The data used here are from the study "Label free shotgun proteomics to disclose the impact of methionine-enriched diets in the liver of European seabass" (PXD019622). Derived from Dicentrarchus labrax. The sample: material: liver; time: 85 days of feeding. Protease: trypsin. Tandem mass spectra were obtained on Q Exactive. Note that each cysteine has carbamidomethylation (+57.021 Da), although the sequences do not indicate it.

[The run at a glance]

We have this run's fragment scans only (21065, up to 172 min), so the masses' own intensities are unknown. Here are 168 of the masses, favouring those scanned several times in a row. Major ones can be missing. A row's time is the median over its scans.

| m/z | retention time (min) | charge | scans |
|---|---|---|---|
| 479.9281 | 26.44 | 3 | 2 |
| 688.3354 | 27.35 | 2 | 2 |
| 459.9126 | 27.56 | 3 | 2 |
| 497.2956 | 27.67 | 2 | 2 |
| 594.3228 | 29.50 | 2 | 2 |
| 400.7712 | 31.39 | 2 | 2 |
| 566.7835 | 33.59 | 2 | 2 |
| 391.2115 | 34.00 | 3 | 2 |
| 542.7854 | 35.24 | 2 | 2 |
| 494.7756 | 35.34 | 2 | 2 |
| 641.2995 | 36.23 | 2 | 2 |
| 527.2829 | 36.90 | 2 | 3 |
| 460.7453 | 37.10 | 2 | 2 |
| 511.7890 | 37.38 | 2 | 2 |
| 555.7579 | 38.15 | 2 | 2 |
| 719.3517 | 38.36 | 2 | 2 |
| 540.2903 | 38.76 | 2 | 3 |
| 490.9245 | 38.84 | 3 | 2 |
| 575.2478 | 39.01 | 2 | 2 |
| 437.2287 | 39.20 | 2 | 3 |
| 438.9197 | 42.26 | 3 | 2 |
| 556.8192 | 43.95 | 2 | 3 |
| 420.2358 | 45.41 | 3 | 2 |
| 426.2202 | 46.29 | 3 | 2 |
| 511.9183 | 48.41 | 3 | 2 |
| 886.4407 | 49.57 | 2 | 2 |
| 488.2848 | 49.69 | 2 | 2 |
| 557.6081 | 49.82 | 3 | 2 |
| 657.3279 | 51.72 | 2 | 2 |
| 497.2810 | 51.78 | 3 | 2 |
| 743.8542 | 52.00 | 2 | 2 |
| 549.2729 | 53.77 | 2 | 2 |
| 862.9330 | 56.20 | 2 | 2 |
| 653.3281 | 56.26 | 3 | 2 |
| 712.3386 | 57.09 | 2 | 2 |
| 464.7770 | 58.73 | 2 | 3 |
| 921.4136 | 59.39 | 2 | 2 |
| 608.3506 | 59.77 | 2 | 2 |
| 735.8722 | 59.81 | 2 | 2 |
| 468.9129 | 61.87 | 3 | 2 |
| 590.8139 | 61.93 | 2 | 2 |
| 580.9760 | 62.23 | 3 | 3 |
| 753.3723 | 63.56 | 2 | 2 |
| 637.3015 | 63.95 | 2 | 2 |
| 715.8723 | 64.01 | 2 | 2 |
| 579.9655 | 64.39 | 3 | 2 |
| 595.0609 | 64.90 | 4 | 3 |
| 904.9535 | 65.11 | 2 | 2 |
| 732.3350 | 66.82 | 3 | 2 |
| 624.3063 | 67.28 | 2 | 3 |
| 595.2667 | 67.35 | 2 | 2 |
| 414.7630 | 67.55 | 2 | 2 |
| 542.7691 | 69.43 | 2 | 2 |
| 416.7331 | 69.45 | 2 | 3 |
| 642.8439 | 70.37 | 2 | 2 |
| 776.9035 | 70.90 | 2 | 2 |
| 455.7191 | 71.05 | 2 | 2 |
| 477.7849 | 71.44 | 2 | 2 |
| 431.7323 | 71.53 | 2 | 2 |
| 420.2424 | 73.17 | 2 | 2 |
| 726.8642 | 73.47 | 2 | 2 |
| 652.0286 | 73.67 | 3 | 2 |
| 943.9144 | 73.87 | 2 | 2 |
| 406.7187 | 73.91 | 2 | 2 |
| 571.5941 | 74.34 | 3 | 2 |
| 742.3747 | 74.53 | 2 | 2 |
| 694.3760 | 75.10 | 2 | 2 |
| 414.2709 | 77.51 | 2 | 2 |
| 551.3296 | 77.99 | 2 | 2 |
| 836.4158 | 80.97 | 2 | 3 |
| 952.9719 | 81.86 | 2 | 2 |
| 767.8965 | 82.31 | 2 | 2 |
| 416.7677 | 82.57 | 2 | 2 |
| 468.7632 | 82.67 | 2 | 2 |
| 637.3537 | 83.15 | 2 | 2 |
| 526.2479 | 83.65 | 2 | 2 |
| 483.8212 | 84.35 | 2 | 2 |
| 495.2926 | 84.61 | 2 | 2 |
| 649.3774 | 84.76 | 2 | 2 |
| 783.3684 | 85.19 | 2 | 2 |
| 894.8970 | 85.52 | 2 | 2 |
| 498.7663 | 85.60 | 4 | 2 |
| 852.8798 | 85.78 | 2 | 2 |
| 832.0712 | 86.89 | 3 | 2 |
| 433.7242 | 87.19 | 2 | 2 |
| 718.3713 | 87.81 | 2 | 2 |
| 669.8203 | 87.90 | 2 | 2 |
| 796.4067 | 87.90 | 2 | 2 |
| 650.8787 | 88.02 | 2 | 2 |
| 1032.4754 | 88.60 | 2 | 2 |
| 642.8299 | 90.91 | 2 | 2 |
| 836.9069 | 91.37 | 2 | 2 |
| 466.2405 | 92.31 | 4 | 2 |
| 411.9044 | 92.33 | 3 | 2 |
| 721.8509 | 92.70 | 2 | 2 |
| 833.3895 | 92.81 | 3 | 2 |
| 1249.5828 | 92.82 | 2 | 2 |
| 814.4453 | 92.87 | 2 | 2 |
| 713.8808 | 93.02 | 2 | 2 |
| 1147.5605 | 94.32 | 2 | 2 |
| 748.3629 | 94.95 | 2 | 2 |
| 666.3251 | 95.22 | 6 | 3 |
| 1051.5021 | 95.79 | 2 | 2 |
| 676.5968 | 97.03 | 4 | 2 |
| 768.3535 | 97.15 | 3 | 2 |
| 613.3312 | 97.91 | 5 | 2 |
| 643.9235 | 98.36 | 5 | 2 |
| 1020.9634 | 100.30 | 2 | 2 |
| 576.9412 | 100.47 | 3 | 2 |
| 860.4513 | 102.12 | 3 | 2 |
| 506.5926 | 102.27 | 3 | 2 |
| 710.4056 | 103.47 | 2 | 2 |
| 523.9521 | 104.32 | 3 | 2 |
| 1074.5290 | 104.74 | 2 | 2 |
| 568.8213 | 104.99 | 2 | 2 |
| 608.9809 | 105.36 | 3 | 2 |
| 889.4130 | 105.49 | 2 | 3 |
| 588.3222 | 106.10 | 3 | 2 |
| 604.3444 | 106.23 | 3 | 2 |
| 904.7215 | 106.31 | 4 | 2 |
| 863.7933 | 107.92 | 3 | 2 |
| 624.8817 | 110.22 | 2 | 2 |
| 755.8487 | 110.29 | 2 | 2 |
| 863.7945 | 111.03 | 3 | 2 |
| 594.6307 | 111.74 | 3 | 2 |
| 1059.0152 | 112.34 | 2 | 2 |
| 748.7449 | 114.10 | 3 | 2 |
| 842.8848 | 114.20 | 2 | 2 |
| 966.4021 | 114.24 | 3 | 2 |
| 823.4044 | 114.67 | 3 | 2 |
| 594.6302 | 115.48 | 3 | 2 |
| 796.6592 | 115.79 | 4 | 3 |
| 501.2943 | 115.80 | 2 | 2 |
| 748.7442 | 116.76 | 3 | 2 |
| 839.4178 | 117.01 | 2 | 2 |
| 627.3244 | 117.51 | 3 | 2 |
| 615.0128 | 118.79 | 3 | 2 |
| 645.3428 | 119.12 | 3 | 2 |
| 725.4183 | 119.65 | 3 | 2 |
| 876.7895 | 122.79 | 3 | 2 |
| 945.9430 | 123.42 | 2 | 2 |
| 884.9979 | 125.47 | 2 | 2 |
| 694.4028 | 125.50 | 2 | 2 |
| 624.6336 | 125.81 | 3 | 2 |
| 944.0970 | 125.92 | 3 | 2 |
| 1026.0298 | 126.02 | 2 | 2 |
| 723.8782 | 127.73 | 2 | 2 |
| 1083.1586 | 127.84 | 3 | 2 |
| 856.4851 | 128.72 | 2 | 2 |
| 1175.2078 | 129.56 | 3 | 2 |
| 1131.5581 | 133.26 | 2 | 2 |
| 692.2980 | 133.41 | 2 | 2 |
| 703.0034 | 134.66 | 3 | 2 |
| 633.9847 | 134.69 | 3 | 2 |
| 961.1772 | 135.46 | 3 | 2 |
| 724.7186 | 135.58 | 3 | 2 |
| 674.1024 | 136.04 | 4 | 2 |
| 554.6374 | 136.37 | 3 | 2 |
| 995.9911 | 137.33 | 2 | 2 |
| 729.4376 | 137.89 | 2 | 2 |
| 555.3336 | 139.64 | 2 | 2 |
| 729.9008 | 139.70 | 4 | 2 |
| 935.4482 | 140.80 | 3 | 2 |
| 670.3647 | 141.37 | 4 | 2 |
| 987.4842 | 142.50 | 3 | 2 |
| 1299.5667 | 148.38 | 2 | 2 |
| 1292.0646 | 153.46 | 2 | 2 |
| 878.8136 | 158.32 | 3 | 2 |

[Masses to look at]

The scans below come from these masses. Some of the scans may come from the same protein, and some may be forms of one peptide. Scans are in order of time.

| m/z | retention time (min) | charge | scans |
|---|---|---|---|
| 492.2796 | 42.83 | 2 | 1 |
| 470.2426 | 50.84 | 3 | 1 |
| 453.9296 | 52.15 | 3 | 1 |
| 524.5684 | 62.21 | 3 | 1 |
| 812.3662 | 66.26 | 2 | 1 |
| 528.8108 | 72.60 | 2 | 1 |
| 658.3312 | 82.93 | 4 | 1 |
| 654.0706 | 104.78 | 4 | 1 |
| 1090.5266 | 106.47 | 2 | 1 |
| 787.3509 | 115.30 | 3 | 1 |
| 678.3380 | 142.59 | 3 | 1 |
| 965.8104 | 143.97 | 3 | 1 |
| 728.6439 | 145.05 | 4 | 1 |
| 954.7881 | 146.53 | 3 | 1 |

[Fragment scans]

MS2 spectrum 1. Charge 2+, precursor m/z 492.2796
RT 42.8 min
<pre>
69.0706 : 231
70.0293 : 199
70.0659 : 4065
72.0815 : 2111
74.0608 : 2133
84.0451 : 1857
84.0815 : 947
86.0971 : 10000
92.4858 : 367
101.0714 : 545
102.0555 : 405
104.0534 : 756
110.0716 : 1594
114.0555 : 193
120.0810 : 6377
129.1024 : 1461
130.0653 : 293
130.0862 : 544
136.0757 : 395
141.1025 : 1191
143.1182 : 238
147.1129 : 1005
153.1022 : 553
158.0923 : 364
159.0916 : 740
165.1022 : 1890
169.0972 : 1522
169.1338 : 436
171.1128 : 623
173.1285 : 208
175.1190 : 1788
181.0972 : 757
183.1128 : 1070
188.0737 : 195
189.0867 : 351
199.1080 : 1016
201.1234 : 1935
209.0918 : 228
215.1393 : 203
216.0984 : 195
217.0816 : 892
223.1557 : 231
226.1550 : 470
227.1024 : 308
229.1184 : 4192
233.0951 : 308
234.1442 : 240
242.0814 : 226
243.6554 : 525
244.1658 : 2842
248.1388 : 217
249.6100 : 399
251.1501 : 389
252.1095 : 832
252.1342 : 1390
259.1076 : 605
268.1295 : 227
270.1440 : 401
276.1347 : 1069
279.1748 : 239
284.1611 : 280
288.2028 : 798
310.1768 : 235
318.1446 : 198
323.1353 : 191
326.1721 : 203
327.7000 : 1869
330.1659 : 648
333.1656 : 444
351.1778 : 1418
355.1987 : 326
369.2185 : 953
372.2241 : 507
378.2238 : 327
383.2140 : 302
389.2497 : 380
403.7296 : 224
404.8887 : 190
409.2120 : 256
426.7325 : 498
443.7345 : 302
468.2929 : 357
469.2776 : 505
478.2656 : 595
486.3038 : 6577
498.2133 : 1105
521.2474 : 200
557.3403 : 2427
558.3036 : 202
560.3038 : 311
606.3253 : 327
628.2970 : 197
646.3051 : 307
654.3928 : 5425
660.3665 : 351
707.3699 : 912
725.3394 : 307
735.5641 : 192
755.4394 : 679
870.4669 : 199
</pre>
Assignments: 70.0659 (immonium P), 74.0608 (immonium T), 86.0971 (immonium L/I), 141.1025 (int. PA-CO), 158.0923 (y1-NH3), 169.0972 (int. PA), 171.1128 (int. TP-CO), 175.1190 (y1), 181.0972 (int. TP-H2O), 189.0867 (int. DT-CO), 199.1080 (int. TP), 201.1234 (a2), 215.1393 (int. TI), 217.0816 (int. DT), 229.1184 (b2), 243.6554 (y4^2), 252.1342 (int. TPA-H2O), 270.1440 (int. TPA), 279.1748 (y5^2), 288.2028 (y2), 327.7000 (y6^2), 330.1659 (b3), 369.2185 (y7-H2O^2), 372.2241 (y3-NH3), 378.2238 (y7^2), 389.2497 (y3), 409.2120 (b4-H2O), 426.7325 (y8-H2O^2), 468.2929 (y4-H2O), 469.2776 (y4-NH3), 486.3038 (y4), 557.3403 (y5), 654.3928 (y6), 755.4394 (y7), 870.4669 (y8)
Peptide call: LDTPAPTIR [very high]

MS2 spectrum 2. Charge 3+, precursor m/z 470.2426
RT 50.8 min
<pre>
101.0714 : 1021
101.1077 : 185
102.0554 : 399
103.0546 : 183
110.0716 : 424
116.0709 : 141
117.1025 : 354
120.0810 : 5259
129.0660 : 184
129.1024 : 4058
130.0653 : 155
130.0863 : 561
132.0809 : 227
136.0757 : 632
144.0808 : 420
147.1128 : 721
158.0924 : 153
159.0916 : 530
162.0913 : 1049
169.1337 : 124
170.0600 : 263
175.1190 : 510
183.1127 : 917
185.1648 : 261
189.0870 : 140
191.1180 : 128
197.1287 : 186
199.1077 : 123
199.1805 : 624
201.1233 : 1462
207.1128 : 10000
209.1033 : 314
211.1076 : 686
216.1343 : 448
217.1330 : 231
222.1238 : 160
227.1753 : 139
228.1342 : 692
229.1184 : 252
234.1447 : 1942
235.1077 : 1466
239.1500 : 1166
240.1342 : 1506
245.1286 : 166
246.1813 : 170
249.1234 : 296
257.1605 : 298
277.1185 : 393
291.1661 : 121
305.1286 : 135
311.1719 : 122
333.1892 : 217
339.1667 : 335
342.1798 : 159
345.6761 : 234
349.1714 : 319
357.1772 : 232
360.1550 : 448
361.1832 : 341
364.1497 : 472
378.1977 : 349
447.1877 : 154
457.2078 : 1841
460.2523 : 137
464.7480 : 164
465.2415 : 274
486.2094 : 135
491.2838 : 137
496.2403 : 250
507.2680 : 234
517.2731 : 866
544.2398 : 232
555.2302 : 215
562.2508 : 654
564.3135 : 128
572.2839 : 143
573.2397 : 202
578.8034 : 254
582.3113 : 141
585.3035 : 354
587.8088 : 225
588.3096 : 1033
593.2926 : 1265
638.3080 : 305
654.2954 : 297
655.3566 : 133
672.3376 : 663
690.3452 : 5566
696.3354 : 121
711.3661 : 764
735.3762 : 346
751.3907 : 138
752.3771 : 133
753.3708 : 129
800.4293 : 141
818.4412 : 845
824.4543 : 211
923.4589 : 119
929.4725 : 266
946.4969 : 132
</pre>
Assignments: 101.0714 (immonium Q), 101.1077 (immonium K), 102.0554 (immonium E), 120.0810 (immonium F), 129.1024 (y1-H2O), 130.0863 (y1-NH3), 147.1128 (y1), 201.1233 (int. EV-CO), 207.1128 (a2), 211.1076 (int. EV-H2O), 216.1343 (y2-H2O), 217.1330 (int. PF-CO), 228.1342 (int. VQ), 229.1184 (int. EV), 234.1447 (y2), 235.1077 (b2), 245.1286 (int. PF), 249.1234 (int. FE-CO), 257.1605 (int. QK), 277.1185 (int. FE), 339.1667 (int. EVQ-H2O), 342.1798 (int. PPF), 345.6761 (y6^2), 349.1714 (y3), 357.1772 (int. EVQ), 360.1550 (int. PFD), 364.1497 (b3), 447.1877 (int. PFDS), 457.2078 (int. PPFD), 464.7480 (y8-H2O^2), 465.2415 (y8-NH3^2), 496.2403 (y4), 544.2398 (int. PPFDS), 578.8034 (y10-H2O^2), 587.8088 (y10^2), 593.2926 (y5), 672.3376 (y6-H2O), 690.3452 (y6), 800.4293 (y7-H2O), 818.4412 (y7), 929.4725 (y8-NH3), 946.4969 (y8)
Peptide call: SFEVQKPPFDSK [very high]

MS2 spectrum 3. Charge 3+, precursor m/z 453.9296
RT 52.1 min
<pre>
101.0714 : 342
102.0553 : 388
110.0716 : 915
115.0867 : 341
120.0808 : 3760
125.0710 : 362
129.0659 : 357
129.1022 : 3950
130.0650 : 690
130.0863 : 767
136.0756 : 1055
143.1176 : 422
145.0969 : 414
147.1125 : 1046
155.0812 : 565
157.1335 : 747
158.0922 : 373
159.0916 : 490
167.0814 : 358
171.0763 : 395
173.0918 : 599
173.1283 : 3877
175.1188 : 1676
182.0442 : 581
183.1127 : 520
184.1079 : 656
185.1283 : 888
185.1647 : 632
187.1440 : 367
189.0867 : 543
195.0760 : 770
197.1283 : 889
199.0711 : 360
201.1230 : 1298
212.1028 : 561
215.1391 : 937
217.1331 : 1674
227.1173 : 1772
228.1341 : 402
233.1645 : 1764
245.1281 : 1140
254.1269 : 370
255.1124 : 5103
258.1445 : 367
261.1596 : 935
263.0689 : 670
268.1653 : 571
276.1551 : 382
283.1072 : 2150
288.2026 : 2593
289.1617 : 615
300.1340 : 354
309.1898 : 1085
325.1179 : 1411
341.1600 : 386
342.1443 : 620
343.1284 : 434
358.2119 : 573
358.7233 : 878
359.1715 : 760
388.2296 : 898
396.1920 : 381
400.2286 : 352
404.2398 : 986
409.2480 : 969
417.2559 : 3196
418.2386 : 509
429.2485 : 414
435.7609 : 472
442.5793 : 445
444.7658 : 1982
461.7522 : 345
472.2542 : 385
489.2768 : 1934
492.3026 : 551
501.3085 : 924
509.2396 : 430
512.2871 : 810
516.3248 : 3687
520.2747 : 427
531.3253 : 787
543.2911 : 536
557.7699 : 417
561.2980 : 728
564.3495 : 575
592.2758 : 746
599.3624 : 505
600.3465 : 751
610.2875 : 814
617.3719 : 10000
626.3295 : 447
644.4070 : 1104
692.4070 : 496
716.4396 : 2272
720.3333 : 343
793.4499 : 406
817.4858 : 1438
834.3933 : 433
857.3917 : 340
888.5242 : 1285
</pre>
Assignments: 120.0808 (immonium F), 129.1022 (y1-H2O), 130.0863 (y1-NH3), 147.1125 (y1), 184.1079 (a2), 195.0760 (b2-NH3), 212.1028 (b2), 309.1898 (y5^2), 341.1600 (b3-H2O), 342.1443 (b3-NH3), 358.2119 (int. PFL), 358.7233 (y6^2), 359.1715 (b3), 400.2286 (y3-NH3), 409.2480 (y7^2), 417.2559 (y3), 429.2485 (int. PFLA), 435.7609 (y8-H2O^2), 444.7658 (y8^2), 472.2542 (b4), 492.3026 (y9-H2O^2), 501.3085 (y9^2), 516.3248 (y4), 543.2911 (b5), 599.3624 (y5-H2O), 600.3465 (y5-NH3), 617.3719 (y5), 626.3295 (b6-H2O), 716.4396 (y6), 817.4858 (y7), 888.5242 (y8)
Peptide call: NPFLATVTVNRK [very high]

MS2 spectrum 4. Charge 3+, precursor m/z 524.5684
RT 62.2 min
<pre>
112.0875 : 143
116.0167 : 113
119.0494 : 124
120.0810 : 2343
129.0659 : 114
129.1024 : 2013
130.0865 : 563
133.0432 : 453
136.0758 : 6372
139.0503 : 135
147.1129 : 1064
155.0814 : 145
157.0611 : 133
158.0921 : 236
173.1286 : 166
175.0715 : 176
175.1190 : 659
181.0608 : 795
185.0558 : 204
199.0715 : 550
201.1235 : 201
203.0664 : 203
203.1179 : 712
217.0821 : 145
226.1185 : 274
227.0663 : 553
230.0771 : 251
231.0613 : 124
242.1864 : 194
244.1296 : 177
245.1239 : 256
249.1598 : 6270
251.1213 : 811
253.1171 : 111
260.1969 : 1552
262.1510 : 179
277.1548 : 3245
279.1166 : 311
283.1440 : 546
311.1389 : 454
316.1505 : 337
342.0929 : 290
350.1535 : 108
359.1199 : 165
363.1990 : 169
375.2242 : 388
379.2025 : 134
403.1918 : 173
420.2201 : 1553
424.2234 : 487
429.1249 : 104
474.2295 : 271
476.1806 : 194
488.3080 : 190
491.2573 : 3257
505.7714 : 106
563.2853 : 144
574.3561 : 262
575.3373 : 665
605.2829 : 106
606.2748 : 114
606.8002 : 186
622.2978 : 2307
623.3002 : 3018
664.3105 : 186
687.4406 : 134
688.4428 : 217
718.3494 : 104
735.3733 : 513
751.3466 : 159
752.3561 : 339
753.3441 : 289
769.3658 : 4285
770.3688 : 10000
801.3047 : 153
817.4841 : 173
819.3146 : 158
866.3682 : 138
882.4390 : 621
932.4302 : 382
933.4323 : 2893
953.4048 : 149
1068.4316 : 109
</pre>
Assignments: 120.0810 (immonium F), 129.1024 (y1-H2O), 130.0865 (y1-NH3), 133.0432 (immonium C(cam)), 147.1129 (y1), 217.0821 (a2), 227.0663 (b2-H2O), 242.1864 (y2-H2O), 260.1969 (y2), 342.0929 (b3-H2O), 375.2242 (y3), 429.1249 (b4-H2O), 488.3080 (y4), 505.7714 (y8^2), 563.2853 (y9^2), 575.3373 (y5), 606.8002 (y10^2), 664.3105 (y11^2), 718.3494 (y6-NH3), 735.3733 (y6), 819.3146 (b7-H2O), 882.4390 (y7)
Peptide call: EDDSDKFCSLDLK [high]
Probable second peptide in the scan: IYFMAGTSR [z=2] - 175.1190 (y1), 262.1510 (y2), 277.1548 (b2), 363.1990 (y3), 420.2201 (y4), 424.2234 (b3), 491.2573 (y5), 622.2978 (y6), 769.3658 (y7), 932.4302 (y8)

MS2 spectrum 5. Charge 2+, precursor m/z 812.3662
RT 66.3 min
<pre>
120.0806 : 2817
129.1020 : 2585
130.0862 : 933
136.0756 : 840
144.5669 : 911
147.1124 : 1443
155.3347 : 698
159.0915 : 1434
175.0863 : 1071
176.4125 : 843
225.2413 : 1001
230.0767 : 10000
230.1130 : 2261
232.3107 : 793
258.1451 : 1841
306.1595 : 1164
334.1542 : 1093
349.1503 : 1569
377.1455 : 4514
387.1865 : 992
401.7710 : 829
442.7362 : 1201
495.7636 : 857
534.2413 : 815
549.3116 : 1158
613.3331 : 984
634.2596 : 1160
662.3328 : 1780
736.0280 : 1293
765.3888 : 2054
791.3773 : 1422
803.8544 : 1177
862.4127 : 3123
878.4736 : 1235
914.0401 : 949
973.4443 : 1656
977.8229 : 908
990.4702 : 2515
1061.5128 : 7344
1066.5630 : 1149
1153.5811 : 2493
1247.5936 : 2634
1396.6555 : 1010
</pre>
Assignments: 120.0806 (immonium F), 129.1020 (y1-H2O), 130.0862 (y1-NH3), 147.1124 (y1), 159.0915 (immonium W), 230.0767 (b2), 258.1451 (y2-H2O), 306.1595 (int. FW-CO), 334.1542 (int. FW), 349.1503 (a3), 377.1455 (b3), 387.1865 (y3-H2O), 534.2413 (y4), 634.2596 (b5), 662.3328 (y5), 791.3773 (y6), 803.8544 (precursor-NH3^2), 862.4127 (y7), 973.4443 (y8-NH3), 990.4702 (y8), 1061.5128 (y9), 1247.5936 (y10)
Peptide call: DNFWAQAEKEEEK [very high]

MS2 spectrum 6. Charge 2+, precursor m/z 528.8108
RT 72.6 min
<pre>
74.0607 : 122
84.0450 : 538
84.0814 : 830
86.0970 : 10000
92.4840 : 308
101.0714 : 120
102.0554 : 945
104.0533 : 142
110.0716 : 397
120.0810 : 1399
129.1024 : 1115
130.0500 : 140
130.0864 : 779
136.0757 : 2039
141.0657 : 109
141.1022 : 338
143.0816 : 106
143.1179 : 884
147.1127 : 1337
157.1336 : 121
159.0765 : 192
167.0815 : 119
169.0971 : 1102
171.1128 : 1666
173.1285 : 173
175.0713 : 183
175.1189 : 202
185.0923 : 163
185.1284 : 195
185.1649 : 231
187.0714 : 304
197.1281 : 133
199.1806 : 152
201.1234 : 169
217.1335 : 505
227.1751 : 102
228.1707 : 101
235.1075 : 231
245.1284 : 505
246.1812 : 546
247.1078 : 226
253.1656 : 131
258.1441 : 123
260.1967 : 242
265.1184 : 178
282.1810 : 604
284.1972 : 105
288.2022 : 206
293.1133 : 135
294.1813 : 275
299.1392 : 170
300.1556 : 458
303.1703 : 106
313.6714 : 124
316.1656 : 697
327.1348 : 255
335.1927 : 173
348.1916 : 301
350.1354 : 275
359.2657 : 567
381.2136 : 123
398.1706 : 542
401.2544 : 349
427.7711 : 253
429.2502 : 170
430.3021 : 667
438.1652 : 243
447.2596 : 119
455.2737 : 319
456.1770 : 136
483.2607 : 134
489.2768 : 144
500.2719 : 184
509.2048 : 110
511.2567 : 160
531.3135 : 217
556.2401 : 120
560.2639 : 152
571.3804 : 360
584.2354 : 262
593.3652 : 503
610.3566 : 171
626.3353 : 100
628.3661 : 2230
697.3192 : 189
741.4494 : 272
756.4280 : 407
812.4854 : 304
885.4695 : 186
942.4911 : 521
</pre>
Assignments: 74.0607 (immonium T), 84.0814 (immonium K-NH3), 86.0970 (immonium L/I), 120.0810 (immonium F), 129.1024 (y1-H2O), 130.0864 (y1-NH3), 141.1022 (int. PA-CO), 147.1127 (y1), 157.1336 (int. AL-CO), 169.0971 (int. PA), 185.1284 (int. AL), 197.1281 (int. PV), 217.1335 (a2), 245.1284 (b2), 282.1810 (int. PAL), 294.1813 (int. PPV), 316.1656 (b3), 335.1927 (y3), 381.2136 (int. PPVS), 401.2544 (a4), 429.2502 (b4), 455.2737 (y9^2), 531.3135 (y5), 610.3566 (y6-H2O), 628.3661 (y6), 741.4494 (y7), 812.4854 (y8)
Peptide call: FPALPPVSTK [very high]

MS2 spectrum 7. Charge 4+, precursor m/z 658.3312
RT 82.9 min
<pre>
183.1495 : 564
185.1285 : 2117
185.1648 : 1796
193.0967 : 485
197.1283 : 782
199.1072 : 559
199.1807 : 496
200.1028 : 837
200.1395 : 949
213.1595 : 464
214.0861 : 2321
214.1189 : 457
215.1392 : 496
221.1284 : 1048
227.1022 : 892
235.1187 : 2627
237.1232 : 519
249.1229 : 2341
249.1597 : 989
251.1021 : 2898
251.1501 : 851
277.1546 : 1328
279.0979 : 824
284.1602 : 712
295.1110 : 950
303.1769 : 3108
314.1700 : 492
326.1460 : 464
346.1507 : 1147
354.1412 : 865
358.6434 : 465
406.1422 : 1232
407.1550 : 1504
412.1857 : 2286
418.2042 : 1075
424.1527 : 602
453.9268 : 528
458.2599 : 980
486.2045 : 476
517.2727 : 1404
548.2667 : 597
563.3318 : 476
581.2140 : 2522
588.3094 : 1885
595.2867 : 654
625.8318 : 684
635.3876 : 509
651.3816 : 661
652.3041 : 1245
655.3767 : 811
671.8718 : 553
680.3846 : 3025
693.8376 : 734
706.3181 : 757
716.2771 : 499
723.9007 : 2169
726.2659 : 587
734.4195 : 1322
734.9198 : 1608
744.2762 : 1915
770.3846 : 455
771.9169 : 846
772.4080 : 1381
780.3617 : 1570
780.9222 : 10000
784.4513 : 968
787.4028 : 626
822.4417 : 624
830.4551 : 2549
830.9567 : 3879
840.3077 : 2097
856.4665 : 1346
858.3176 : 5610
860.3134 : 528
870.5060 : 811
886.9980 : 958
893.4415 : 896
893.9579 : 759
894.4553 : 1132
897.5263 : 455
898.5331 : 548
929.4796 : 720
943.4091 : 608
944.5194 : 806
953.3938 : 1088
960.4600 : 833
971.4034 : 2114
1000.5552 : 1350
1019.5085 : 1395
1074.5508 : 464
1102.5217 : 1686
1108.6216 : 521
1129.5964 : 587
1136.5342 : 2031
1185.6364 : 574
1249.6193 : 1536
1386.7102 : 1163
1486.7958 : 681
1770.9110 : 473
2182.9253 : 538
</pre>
Assignments: 235.1187 (b2), 346.1507 (b3-H2O), 453.9268 (y11^3), 486.2045 (b8^2), 563.3318 (y9^2), 581.2140 (b5), 671.8718 (y11-NH3^2), 680.3846 (y11^2), 716.2771 (a6), 723.9007 (y12^2), 726.2659 (b6-H2O), 744.2762 (b6), 771.9169 (y13-H2O^2), 772.4080 (y13-NH3^2), 780.9222 (y13^2), 830.4551 (y14^2), 830.9567 (y14^2 13C), 840.3077 (b7-H2O), 856.4665 (y7), 858.3176 (b7), 886.9980 (y15^2), 943.4091 (a8), 953.3938 (b8-H2O), 971.4034 (b8), 1108.6216 (y9-NH3)
Peptide call: HPECGYNLVNSPHLRPAWVLDR [high]
Probable second peptide in the scan: LASTLVHLGEYQAAVDGAR [z=3] - 185.1285 (b2), 303.1769 (y3), 418.2042 (y4), 517.2727 (y5), 588.3094 (y6), 787.4028 (y8), 1136.5342 (y11), 1249.6193 (y12)

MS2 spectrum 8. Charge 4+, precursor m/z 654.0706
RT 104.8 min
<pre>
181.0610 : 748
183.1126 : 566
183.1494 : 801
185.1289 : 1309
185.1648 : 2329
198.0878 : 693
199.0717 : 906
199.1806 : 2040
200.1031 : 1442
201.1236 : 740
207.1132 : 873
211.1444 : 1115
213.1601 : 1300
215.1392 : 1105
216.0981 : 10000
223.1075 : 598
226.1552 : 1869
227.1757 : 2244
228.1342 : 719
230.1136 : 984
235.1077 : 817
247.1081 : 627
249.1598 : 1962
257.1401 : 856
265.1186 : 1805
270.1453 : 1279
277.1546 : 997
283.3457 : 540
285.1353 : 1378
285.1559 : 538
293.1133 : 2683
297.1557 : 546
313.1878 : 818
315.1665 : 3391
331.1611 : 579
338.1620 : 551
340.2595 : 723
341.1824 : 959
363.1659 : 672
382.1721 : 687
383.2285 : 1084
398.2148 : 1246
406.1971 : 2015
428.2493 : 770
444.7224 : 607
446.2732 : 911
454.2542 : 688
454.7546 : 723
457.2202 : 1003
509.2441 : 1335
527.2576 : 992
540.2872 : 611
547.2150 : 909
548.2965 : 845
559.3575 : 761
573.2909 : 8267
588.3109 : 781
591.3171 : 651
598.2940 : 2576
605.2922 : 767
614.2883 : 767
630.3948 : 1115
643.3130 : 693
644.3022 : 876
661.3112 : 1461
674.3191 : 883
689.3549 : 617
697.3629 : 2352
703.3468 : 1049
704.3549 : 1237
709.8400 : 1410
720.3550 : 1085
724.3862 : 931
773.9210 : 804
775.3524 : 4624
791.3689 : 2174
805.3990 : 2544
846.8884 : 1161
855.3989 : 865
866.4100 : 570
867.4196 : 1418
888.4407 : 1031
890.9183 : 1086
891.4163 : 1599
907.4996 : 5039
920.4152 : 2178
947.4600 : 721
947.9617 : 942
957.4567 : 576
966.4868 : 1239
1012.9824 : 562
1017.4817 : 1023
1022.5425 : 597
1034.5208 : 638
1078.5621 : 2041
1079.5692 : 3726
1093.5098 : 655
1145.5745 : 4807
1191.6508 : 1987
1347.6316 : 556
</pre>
Assignments: 198.0878 (b2-H2O), 199.0717 (b2-NH3), 216.0981 (b2), 297.1557 (b3-H2O), 313.1878 (int. LAQ), 315.1665 (b3), 341.1824 (int. DPK), 363.1659 (int. AQY), 406.1971 (int. LYE), 428.2493 (b4), 548.2965 (y4), 573.2909 (y9^2), 591.3171 (b5), 674.3191 (y11^2), 709.8400 (y12^2), 720.3550 (b6), 791.3689 (y13^2), 805.3990 (y6), 846.8884 (y14-NH3^2), 855.3989 (y14^2), 890.9183 (y15^2), 891.4163 (y15^2 13C), 947.4600 (y16^2), 947.9617 (y16^2 13C), 1093.5098 (y18^2), 1145.5745 (y9), 1347.6316 (y11)
Peptide call: TNVLYELAQYASDPKDQENMRK [very high]

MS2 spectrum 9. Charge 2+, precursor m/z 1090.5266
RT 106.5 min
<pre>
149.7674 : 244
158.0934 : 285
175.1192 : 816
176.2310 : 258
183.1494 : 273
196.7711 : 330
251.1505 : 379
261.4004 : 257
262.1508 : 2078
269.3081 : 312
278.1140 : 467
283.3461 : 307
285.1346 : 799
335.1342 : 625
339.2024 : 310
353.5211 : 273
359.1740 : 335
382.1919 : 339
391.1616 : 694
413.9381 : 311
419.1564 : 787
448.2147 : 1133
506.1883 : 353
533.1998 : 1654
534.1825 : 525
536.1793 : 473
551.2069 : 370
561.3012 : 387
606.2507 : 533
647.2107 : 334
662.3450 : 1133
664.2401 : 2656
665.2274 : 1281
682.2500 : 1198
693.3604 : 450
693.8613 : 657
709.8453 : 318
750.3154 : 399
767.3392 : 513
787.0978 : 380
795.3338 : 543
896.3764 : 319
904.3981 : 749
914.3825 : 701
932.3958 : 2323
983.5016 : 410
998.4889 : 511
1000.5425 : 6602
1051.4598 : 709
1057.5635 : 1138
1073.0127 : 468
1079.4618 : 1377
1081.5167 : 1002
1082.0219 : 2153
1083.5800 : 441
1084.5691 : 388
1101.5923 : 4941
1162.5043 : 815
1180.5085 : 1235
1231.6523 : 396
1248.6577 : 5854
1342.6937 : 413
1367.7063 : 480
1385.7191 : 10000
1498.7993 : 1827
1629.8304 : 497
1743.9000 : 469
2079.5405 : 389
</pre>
Assignments: 158.0934 (y1-NH3), 175.1192 (y1), 251.1505 (int. IH), 262.1508 (y2), 278.1140 (int. YN), 285.1346 (int. HF), 335.1342 (int. GYN), 339.2024 (int. PLQ), 359.1740 (int. NMI), 382.1919 (int. MIH), 419.1564 (b4-H2O), 448.2147 (y4), 533.1998 (b5-H2O), 534.1825 (b5-NH3), 551.2069 (b5), 561.3012 (y5), 662.3450 (y6), 664.2401 (b6-H2O), 665.2274 (b6-NH3), 682.2500 (b6), 693.3604 (y12^2), 693.8613 (y12^2 13C), 767.3392 (a7), 795.3338 (b7), 904.3981 (a8), 914.3825 (b8-H2O), 932.3958 (b8), 1000.5425 (y9), 1051.4598 (a9), 1079.4618 (b9), 1081.5167 (precursor-H2O^2), 1082.0219 (precursor-NH3^2), 1083.5800 (y10-H2O), 1084.5691 (y10-NH3), 1101.5923 (y10), 1162.5043 (b10-H2O), 1180.5085 (b10), 1248.6577 (y11), 1367.7063 (y12-H2O), 1385.7191 (y12), 1498.7993 (y13), 1629.8304 (y14), 1743.9000 (y15)
Peptide call: ESGYNMIHFTPLQTLGESR [very high]

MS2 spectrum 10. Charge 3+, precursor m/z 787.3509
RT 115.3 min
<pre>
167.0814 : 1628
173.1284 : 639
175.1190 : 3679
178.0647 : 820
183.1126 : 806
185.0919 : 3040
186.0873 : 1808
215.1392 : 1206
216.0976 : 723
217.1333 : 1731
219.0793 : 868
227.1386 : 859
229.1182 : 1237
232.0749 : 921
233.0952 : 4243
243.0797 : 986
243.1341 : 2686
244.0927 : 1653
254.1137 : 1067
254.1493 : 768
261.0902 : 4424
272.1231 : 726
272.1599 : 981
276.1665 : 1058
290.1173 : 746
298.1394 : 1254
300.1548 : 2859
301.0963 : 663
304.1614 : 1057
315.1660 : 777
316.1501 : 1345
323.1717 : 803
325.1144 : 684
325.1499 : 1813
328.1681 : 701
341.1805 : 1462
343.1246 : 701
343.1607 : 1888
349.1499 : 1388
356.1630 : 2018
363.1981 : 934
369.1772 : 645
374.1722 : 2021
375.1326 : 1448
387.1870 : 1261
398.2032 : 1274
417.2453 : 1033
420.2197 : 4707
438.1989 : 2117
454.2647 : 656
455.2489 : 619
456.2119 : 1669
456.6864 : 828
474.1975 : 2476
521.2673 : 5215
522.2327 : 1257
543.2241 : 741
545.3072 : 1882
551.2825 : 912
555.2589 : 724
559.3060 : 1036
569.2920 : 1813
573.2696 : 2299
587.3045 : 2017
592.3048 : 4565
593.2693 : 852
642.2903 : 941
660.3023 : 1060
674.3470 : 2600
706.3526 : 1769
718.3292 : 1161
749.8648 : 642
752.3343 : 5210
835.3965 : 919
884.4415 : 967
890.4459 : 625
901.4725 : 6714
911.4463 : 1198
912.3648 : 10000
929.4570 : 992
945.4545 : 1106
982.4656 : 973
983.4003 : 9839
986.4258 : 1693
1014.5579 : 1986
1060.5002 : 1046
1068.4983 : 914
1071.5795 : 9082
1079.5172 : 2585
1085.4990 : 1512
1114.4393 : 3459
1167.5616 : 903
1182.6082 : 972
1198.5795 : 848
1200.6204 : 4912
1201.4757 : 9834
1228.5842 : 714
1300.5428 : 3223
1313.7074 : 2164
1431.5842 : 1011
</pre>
Assignments: 175.1190 (y1), 254.1137 (int. PSS-H2O), 254.1493 (b3-H2O), 272.1231 (int. PSS), 272.1599 (b3), 276.1665 (y2), 290.1173 (int. SAM), 298.1394 (int. LDS-H2O), 300.1548 (int. ALD), 316.1501 (int. LDS), 343.1607 (int. PSSA), 363.1981 (y3), 369.1772 (b4-H2O), 387.1870 (b4), 420.2197 (y4), 456.2119 (b5-H2O), 456.6864 (y8^2), 474.1975 (int. PSSAM), 521.2673 (y5), 559.3060 (a6), 569.2920 (b6-H2O), 573.2696 (int. PSSAMV), 587.3045 (b6), 592.3048 (y6), 752.3343 (y7), 911.4463 (b10-H2O), 912.3648 (y8), 929.4570 (b10), 983.4003 (y9), 1060.5002 (b11), 1114.4393 (y10), 1201.4757 (y11), 1228.5842 (b13-H2O), 1300.5428 (y12), 1431.5842 (y13)
Peptide call: SALDSLPSSAMVSMACCATGSTR [very high]

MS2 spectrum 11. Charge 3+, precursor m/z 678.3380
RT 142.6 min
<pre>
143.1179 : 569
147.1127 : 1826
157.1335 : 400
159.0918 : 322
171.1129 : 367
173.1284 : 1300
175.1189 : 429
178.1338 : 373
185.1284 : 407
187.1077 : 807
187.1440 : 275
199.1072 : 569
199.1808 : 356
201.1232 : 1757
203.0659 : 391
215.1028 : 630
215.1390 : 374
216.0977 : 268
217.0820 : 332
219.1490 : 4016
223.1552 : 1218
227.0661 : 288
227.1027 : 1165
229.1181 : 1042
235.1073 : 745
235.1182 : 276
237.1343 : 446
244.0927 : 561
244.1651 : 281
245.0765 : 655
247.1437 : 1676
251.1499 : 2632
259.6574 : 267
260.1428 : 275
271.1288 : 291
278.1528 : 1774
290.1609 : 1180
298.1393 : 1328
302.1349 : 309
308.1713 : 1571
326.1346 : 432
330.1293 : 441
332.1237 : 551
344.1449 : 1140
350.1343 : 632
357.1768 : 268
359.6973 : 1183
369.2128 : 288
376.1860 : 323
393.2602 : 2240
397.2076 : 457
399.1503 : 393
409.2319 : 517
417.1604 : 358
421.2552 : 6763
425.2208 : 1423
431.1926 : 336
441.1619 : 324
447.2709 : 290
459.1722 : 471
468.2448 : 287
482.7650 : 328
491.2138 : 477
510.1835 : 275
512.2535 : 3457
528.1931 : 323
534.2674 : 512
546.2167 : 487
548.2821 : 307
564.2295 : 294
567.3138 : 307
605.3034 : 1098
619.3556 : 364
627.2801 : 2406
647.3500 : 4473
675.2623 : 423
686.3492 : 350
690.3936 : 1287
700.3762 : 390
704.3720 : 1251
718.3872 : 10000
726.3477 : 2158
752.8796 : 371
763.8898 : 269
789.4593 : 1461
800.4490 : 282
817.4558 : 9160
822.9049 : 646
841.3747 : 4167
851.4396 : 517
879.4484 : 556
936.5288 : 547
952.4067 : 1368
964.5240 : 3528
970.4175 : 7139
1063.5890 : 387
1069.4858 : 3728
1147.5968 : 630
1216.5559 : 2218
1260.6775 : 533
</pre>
Assignments: 143.1179 (int. LG-CO), 147.1127 (y1), 171.1129 (int. LG), 187.1077 (int. DV-CO), 199.1072 (int. PE-CO), 201.1232 (int. VE-CO), 203.0659 (int. DS), 215.1028 (int. DV), 217.0820 (int. ED-CO), 219.1490 (int. VF-CO), 223.1552 (a2), 227.0661 (int. ED-H2O), 227.1027 (int. PE), 229.1181 (int. VE), 235.1073 (int. SF), 245.0765 (int. ED), 247.1437 (int. VF), 251.1499 (b2), 259.6574 (b5^2), 260.1428 (y2-H2O), 278.1528 (y2), 290.1609 (b3-H2O), 298.1393 (int. PEA), 302.1349 (int. VDS), 308.1713 (b3), 326.1346 (int. VED-H2O), 330.1293 (int. DVD), 332.1237 (int. DSF-H2O), 344.1449 (int. VED), 350.1343 (int. DSF), 359.6973 (b7^2), 376.1860 (int. FVE), 393.2602 (a4), 397.2076 (int. GIPE), 409.2319 (b8^2), 417.1604 (int. DVDS), 421.2552 (b4), 425.2208 (y3), 459.1722 (int. EDVD), 482.7650 (b9^2), 491.2138 (int. FVED), 512.2535 (y4), 619.3556 (a6), 627.2801 (y5), 647.3500 (b6), 690.3936 (a7), 700.3762 (b7-H2O), 718.3872 (b7), 726.3477 (y6), 789.4593 (a8), 817.4558 (b8), 841.3747 (y7), 936.5288 (a9), 952.4067 (y8-H2O), 964.5240 (b9), 970.4175 (y8), 1063.5890 (b10), 1069.4858 (y9), 1216.5559 (y10)
Peptide call: HLGIPEAVFVEDVDSFMK [very high]

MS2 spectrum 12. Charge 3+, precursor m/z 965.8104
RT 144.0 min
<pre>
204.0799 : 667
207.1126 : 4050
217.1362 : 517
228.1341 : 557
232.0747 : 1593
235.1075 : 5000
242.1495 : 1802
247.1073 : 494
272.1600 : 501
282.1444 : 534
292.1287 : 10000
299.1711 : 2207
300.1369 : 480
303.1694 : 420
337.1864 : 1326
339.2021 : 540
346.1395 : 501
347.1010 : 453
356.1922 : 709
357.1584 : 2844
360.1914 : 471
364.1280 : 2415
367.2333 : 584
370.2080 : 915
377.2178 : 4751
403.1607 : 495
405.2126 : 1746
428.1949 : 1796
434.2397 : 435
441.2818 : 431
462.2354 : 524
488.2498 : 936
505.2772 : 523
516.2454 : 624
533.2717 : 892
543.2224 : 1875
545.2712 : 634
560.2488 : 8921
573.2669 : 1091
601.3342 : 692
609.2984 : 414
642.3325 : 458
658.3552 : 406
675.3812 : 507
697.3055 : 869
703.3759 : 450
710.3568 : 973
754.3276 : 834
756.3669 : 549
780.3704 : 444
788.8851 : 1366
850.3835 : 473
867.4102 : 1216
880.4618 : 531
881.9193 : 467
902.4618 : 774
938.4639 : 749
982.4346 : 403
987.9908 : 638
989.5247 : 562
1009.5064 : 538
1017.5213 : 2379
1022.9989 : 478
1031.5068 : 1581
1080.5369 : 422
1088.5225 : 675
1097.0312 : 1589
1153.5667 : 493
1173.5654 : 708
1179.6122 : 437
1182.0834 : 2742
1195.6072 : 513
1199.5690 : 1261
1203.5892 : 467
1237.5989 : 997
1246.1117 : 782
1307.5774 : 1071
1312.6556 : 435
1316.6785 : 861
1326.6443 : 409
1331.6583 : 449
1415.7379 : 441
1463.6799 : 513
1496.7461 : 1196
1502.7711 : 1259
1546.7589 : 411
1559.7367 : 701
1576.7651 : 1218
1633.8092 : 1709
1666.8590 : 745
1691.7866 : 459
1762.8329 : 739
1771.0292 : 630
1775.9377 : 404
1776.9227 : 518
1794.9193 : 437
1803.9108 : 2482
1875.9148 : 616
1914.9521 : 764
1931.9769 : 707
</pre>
Assignments: 204.0799 (int. CA-CO), 207.1126 (a2), 232.0747 (int. CA), 235.1075 (b2), 242.1495 (int. LQ), 292.1287 (b3), 299.1711 (int. GLQ), 347.1010 (y3-NH3), 356.1922 (int. GLQG), 357.1584 (int. PVC), 364.1280 (y3), 370.2080 (int. AGLQ), 377.2178 (a4), 405.2126 (b4), 428.1949 (int. PVCA), 505.2772 (a5), 516.2454 (b5-NH3), 533.2717 (b5), 543.2224 (y5-NH3), 560.2488 (y5), 573.2669 (b6-NH3), 675.3812 (a7), 697.3055 (y6), 703.3759 (b7), 754.3276 (y7), 780.3704 (y14-NH3^2), 788.8851 (y14^2), 850.3835 (y8-NH3), 867.4102 (y8), 881.9193 (y16^2), 938.4639 (y17^2), 982.4346 (y9), 987.9908 (y18^2), 1022.9989 (y19-NH3^2), 1031.5068 (y19^2), 1088.5225 (y20-NH3^2), 1097.0312 (y20^2), 1153.5667 (y21^2), 1173.5654 (y22-NH3^2), 1182.0834 (y22^2), 1237.5989 (y23-NH3^2), 1246.1117 (y23^2), 1307.5774 (y12), 1463.6799 (y13), 1559.7367 (y14-NH3), 1576.7651 (y14), 1691.7866 (y15), 1762.8329 (y16), 1875.9148 (y17)
Peptide call: YAGLQGLMSVLADIRPNNDLGHPVCAN [very high]

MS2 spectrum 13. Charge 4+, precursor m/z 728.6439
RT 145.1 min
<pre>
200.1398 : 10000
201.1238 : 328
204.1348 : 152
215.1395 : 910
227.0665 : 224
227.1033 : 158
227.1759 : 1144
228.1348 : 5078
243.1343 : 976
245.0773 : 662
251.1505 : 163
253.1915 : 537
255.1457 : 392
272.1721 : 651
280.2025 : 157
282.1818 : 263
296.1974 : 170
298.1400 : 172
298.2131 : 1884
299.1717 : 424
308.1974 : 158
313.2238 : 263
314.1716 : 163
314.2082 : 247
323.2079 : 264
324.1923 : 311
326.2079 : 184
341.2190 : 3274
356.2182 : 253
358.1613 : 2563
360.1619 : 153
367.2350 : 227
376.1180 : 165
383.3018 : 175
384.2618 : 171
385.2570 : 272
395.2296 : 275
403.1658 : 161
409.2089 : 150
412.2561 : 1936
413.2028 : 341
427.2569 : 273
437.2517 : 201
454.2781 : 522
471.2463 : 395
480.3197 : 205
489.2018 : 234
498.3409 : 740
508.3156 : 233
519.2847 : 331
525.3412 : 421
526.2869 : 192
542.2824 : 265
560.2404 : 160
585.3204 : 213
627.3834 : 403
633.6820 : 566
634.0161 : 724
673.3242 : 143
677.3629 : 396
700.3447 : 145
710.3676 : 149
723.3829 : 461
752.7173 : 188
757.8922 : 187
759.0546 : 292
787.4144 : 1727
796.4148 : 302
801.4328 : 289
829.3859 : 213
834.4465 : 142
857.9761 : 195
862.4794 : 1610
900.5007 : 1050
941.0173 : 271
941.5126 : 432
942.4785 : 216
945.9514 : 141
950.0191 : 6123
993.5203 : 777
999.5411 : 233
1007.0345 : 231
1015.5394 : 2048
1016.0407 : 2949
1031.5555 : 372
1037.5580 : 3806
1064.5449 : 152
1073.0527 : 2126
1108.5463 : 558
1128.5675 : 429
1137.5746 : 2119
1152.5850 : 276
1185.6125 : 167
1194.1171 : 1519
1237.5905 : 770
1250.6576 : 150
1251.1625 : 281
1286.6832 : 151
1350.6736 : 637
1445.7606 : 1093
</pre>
Assignments: 200.1398 (a2), 201.1238 (int. SL), 215.1395 (int. LE-CO), 227.0665 (int. ED-H2O), 227.1759 (int. IL), 228.1348 (b2), 243.1343 (int. LE), 245.0773 (int. ED), 251.1505 (int. HL), 255.1457 (y2-NH3), 272.1721 (y2), 298.2131 (int. ILA), 313.2238 (a3), 323.2079 (b3-H2O), 324.1923 (b3-NH3), 341.2190 (b3), 356.2182 (int. ILE), 358.1613 (int. LED), 376.1180 (int. EDM), 384.2618 (a4), 385.2570 (y3), 395.2296 (b4-NH3), 403.1658 (int. LCE), 409.2089 (int. PPVD), 412.2561 (b4), 427.2569 (int. AILE), 454.2781 (int. PSLR), 471.2463 (int. ILED), 489.2018 (int. LEDM), 498.3409 (y4), 508.3156 (b5-NH3), 519.2847 (y8^2), 525.3412 (b5), 627.3834 (y5), 633.6820 (y16^3), 634.0161 (y16^3 13C), 677.3629 (y17^3), 723.3829 (y12^2), 787.4144 (y6), 796.4148 (y20^3), 801.4328 (y13^2), 857.9761 (y14^2), 900.5007 (y7), 941.0173 (y16-H2O^2), 941.5126 (y16-NH3^2), 950.0191 (y16^2), 1007.0345 (y17-NH3^2), 1015.5394 (y17^2), 1016.0407 (y17^2 13C), 1037.5580 (y8), 1064.5449 (y18-NH3^2), 1073.0527 (y18^2), 1128.5675 (y19-H2O^2), 1137.5746 (y19^2), 1152.5850 (y9), 1185.6125 (y20-NH3^2), 1194.1171 (y20^2), 1250.6576 (y21^2), 1251.1625 (y21^2 13C), 1445.7606 (y12)
Peptide call: NILAILEDMPSLRPPVDHLCELLPR [very high]

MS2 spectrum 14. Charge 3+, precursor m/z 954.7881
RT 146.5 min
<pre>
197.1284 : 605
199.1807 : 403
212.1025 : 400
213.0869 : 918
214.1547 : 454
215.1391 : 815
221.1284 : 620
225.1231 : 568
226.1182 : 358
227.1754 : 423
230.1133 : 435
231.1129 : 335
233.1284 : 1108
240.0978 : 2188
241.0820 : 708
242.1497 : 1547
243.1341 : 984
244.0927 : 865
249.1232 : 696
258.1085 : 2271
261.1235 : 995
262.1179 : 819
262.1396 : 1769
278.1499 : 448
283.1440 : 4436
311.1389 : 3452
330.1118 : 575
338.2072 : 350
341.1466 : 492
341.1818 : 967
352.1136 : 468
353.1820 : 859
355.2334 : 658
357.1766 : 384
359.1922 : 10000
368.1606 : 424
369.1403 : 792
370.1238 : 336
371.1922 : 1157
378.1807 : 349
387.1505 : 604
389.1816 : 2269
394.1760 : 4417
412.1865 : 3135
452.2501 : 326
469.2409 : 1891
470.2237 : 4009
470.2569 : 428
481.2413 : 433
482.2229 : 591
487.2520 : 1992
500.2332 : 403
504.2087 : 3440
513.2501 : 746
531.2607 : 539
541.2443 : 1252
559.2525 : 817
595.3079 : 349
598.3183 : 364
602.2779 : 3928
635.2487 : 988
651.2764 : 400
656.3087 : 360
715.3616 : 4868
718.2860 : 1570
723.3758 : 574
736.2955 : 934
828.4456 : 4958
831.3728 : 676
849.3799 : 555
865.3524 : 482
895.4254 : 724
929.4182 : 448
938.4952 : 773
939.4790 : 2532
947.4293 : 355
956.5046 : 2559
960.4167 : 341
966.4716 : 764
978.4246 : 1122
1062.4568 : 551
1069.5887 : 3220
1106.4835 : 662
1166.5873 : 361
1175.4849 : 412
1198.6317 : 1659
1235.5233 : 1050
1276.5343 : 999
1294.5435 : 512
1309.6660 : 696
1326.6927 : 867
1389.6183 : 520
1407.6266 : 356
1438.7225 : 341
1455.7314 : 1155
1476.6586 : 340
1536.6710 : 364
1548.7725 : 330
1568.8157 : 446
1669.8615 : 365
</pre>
Assignments: 197.1284 (int. TL-H2O), 199.1807 (int. LL-CO), 213.0869 (int. PD), 214.1547 (int. LQ-CO), 215.1391 (int. TL), 221.1284 (int. FT-CO), 225.1231 (int. LE-H2O), 226.1182 (int. QP), 227.1754 (int. LL), 230.1133 (int. EQ-CO), 231.1129 (int. FT-H2O), 233.1284 (int. PY-CO), 240.0978 (int. EQ-H2O), 242.1497 (int. LQ), 243.1341 (int. LE), 244.0927 (int. QD), 249.1232 (int. FT), 258.1085 (int. EQ), 261.1235 (int. PY), 262.1396 (y2), 283.1440 (a2), 311.1389 (b2), 341.1466 (int. DQP), 341.1818 (y3-H2O), 353.1820 (int. LEQ-H2O), 355.2334 (int. LQL), 357.1766 (int. LDQ), 359.1922 (y3), 369.1403 (int. EQE-H2O), 371.1922 (int. LEQ), 387.1505 (int. EQE), 389.1816 (int. PYQ), 394.1760 (b3-H2O), 412.1865 (b3), 469.2409 (y4-H2O), 470.2237 (y4-NH3), 470.2569 (int. QLLD), 487.2520 (y4), 500.2332 (int. LEQE), 504.2087 (int. PYQD), 531.2607 (a4), 541.2443 (b4-H2O), 559.2525 (b4), 602.2779 (y5), 635.2487 (int. PYQDM), 656.3087 (b5), 715.3616 (y6), 736.2955 (int. PYQDMT), 828.4456 (y7), 929.4182 (b7-H2O), 938.4952 (y8-H2O), 939.4790 (y8-NH3), 947.4293 (b7), 956.5046 (y8), 1062.4568 (b8), 1069.5887 (y9), 1175.4849 (b9-H2O), 1198.6317 (y10), 1276.5343 (b10-H2O), 1294.5435 (b10), 1309.6660 (y11-NH3), 1326.6927 (y11), 1389.6183 (b11-H2O), 1407.6266 (b11), 1455.7314 (y12), 1536.6710 (b12), 1568.8157 (y13), 1669.8615 (y14)
Peptide call: YFTFPYQDMTLEQELQLLDQPDK [very high]

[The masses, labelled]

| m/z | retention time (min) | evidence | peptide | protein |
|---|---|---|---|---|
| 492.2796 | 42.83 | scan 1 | LDTPAPTIR | POR |
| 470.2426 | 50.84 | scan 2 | SFEVQKPPFDSK | POR |
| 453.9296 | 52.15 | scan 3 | NPFLATVTVNRK | POR |
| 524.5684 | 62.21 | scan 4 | EDDSDKFCSLDLK | agla |
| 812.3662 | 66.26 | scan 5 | DNFWAQAEKEEEK | dbnlb |
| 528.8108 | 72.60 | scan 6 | FPALPPVSTK | agla |
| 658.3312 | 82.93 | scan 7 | HPECGYNLVNSPHLRPAWVLDR | agla |
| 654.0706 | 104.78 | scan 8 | TNVLYELAQYASDPKDQENMRK | POR |
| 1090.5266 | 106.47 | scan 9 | ESGYNMIHFTPLQTLGESR | agla |
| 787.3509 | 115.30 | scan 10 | SALDSLPSSAMVSMACCATGSTR | agla |
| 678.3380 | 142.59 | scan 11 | HLGIPEAVFVEDVDSFMK | Prefoldin subunit 3 (A0A8P4GU80) |
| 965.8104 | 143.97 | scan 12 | YAGLQGLMSVLADIRPNNDLGHPVCAN | agla |
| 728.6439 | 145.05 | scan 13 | NILAILEDMPSLRPPVDHLCELLPR | POR |
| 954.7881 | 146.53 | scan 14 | YFTFPYQDMTLEQELQLLDQPDK | agla |

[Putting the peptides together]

- Scans 1, 2, 3, 8 and 13: 5 peptides of NADPH--cytochrome P450 reductase (POR, A0A8C4E776). These scans cover residues 60-68, 272-295, 387-408 and 430-454 of its 681 residues.
- Scans 4, 6, 7, 9, 10, 12 and 14: 7 peptides of Glycogen debranching enzyme (agla, A0A8P4GJJ5). These scans cover residues 76-88, 155-173, 234-255, 433-455, 640-662, 937-963 and 1057-1066 of its 1534 residues.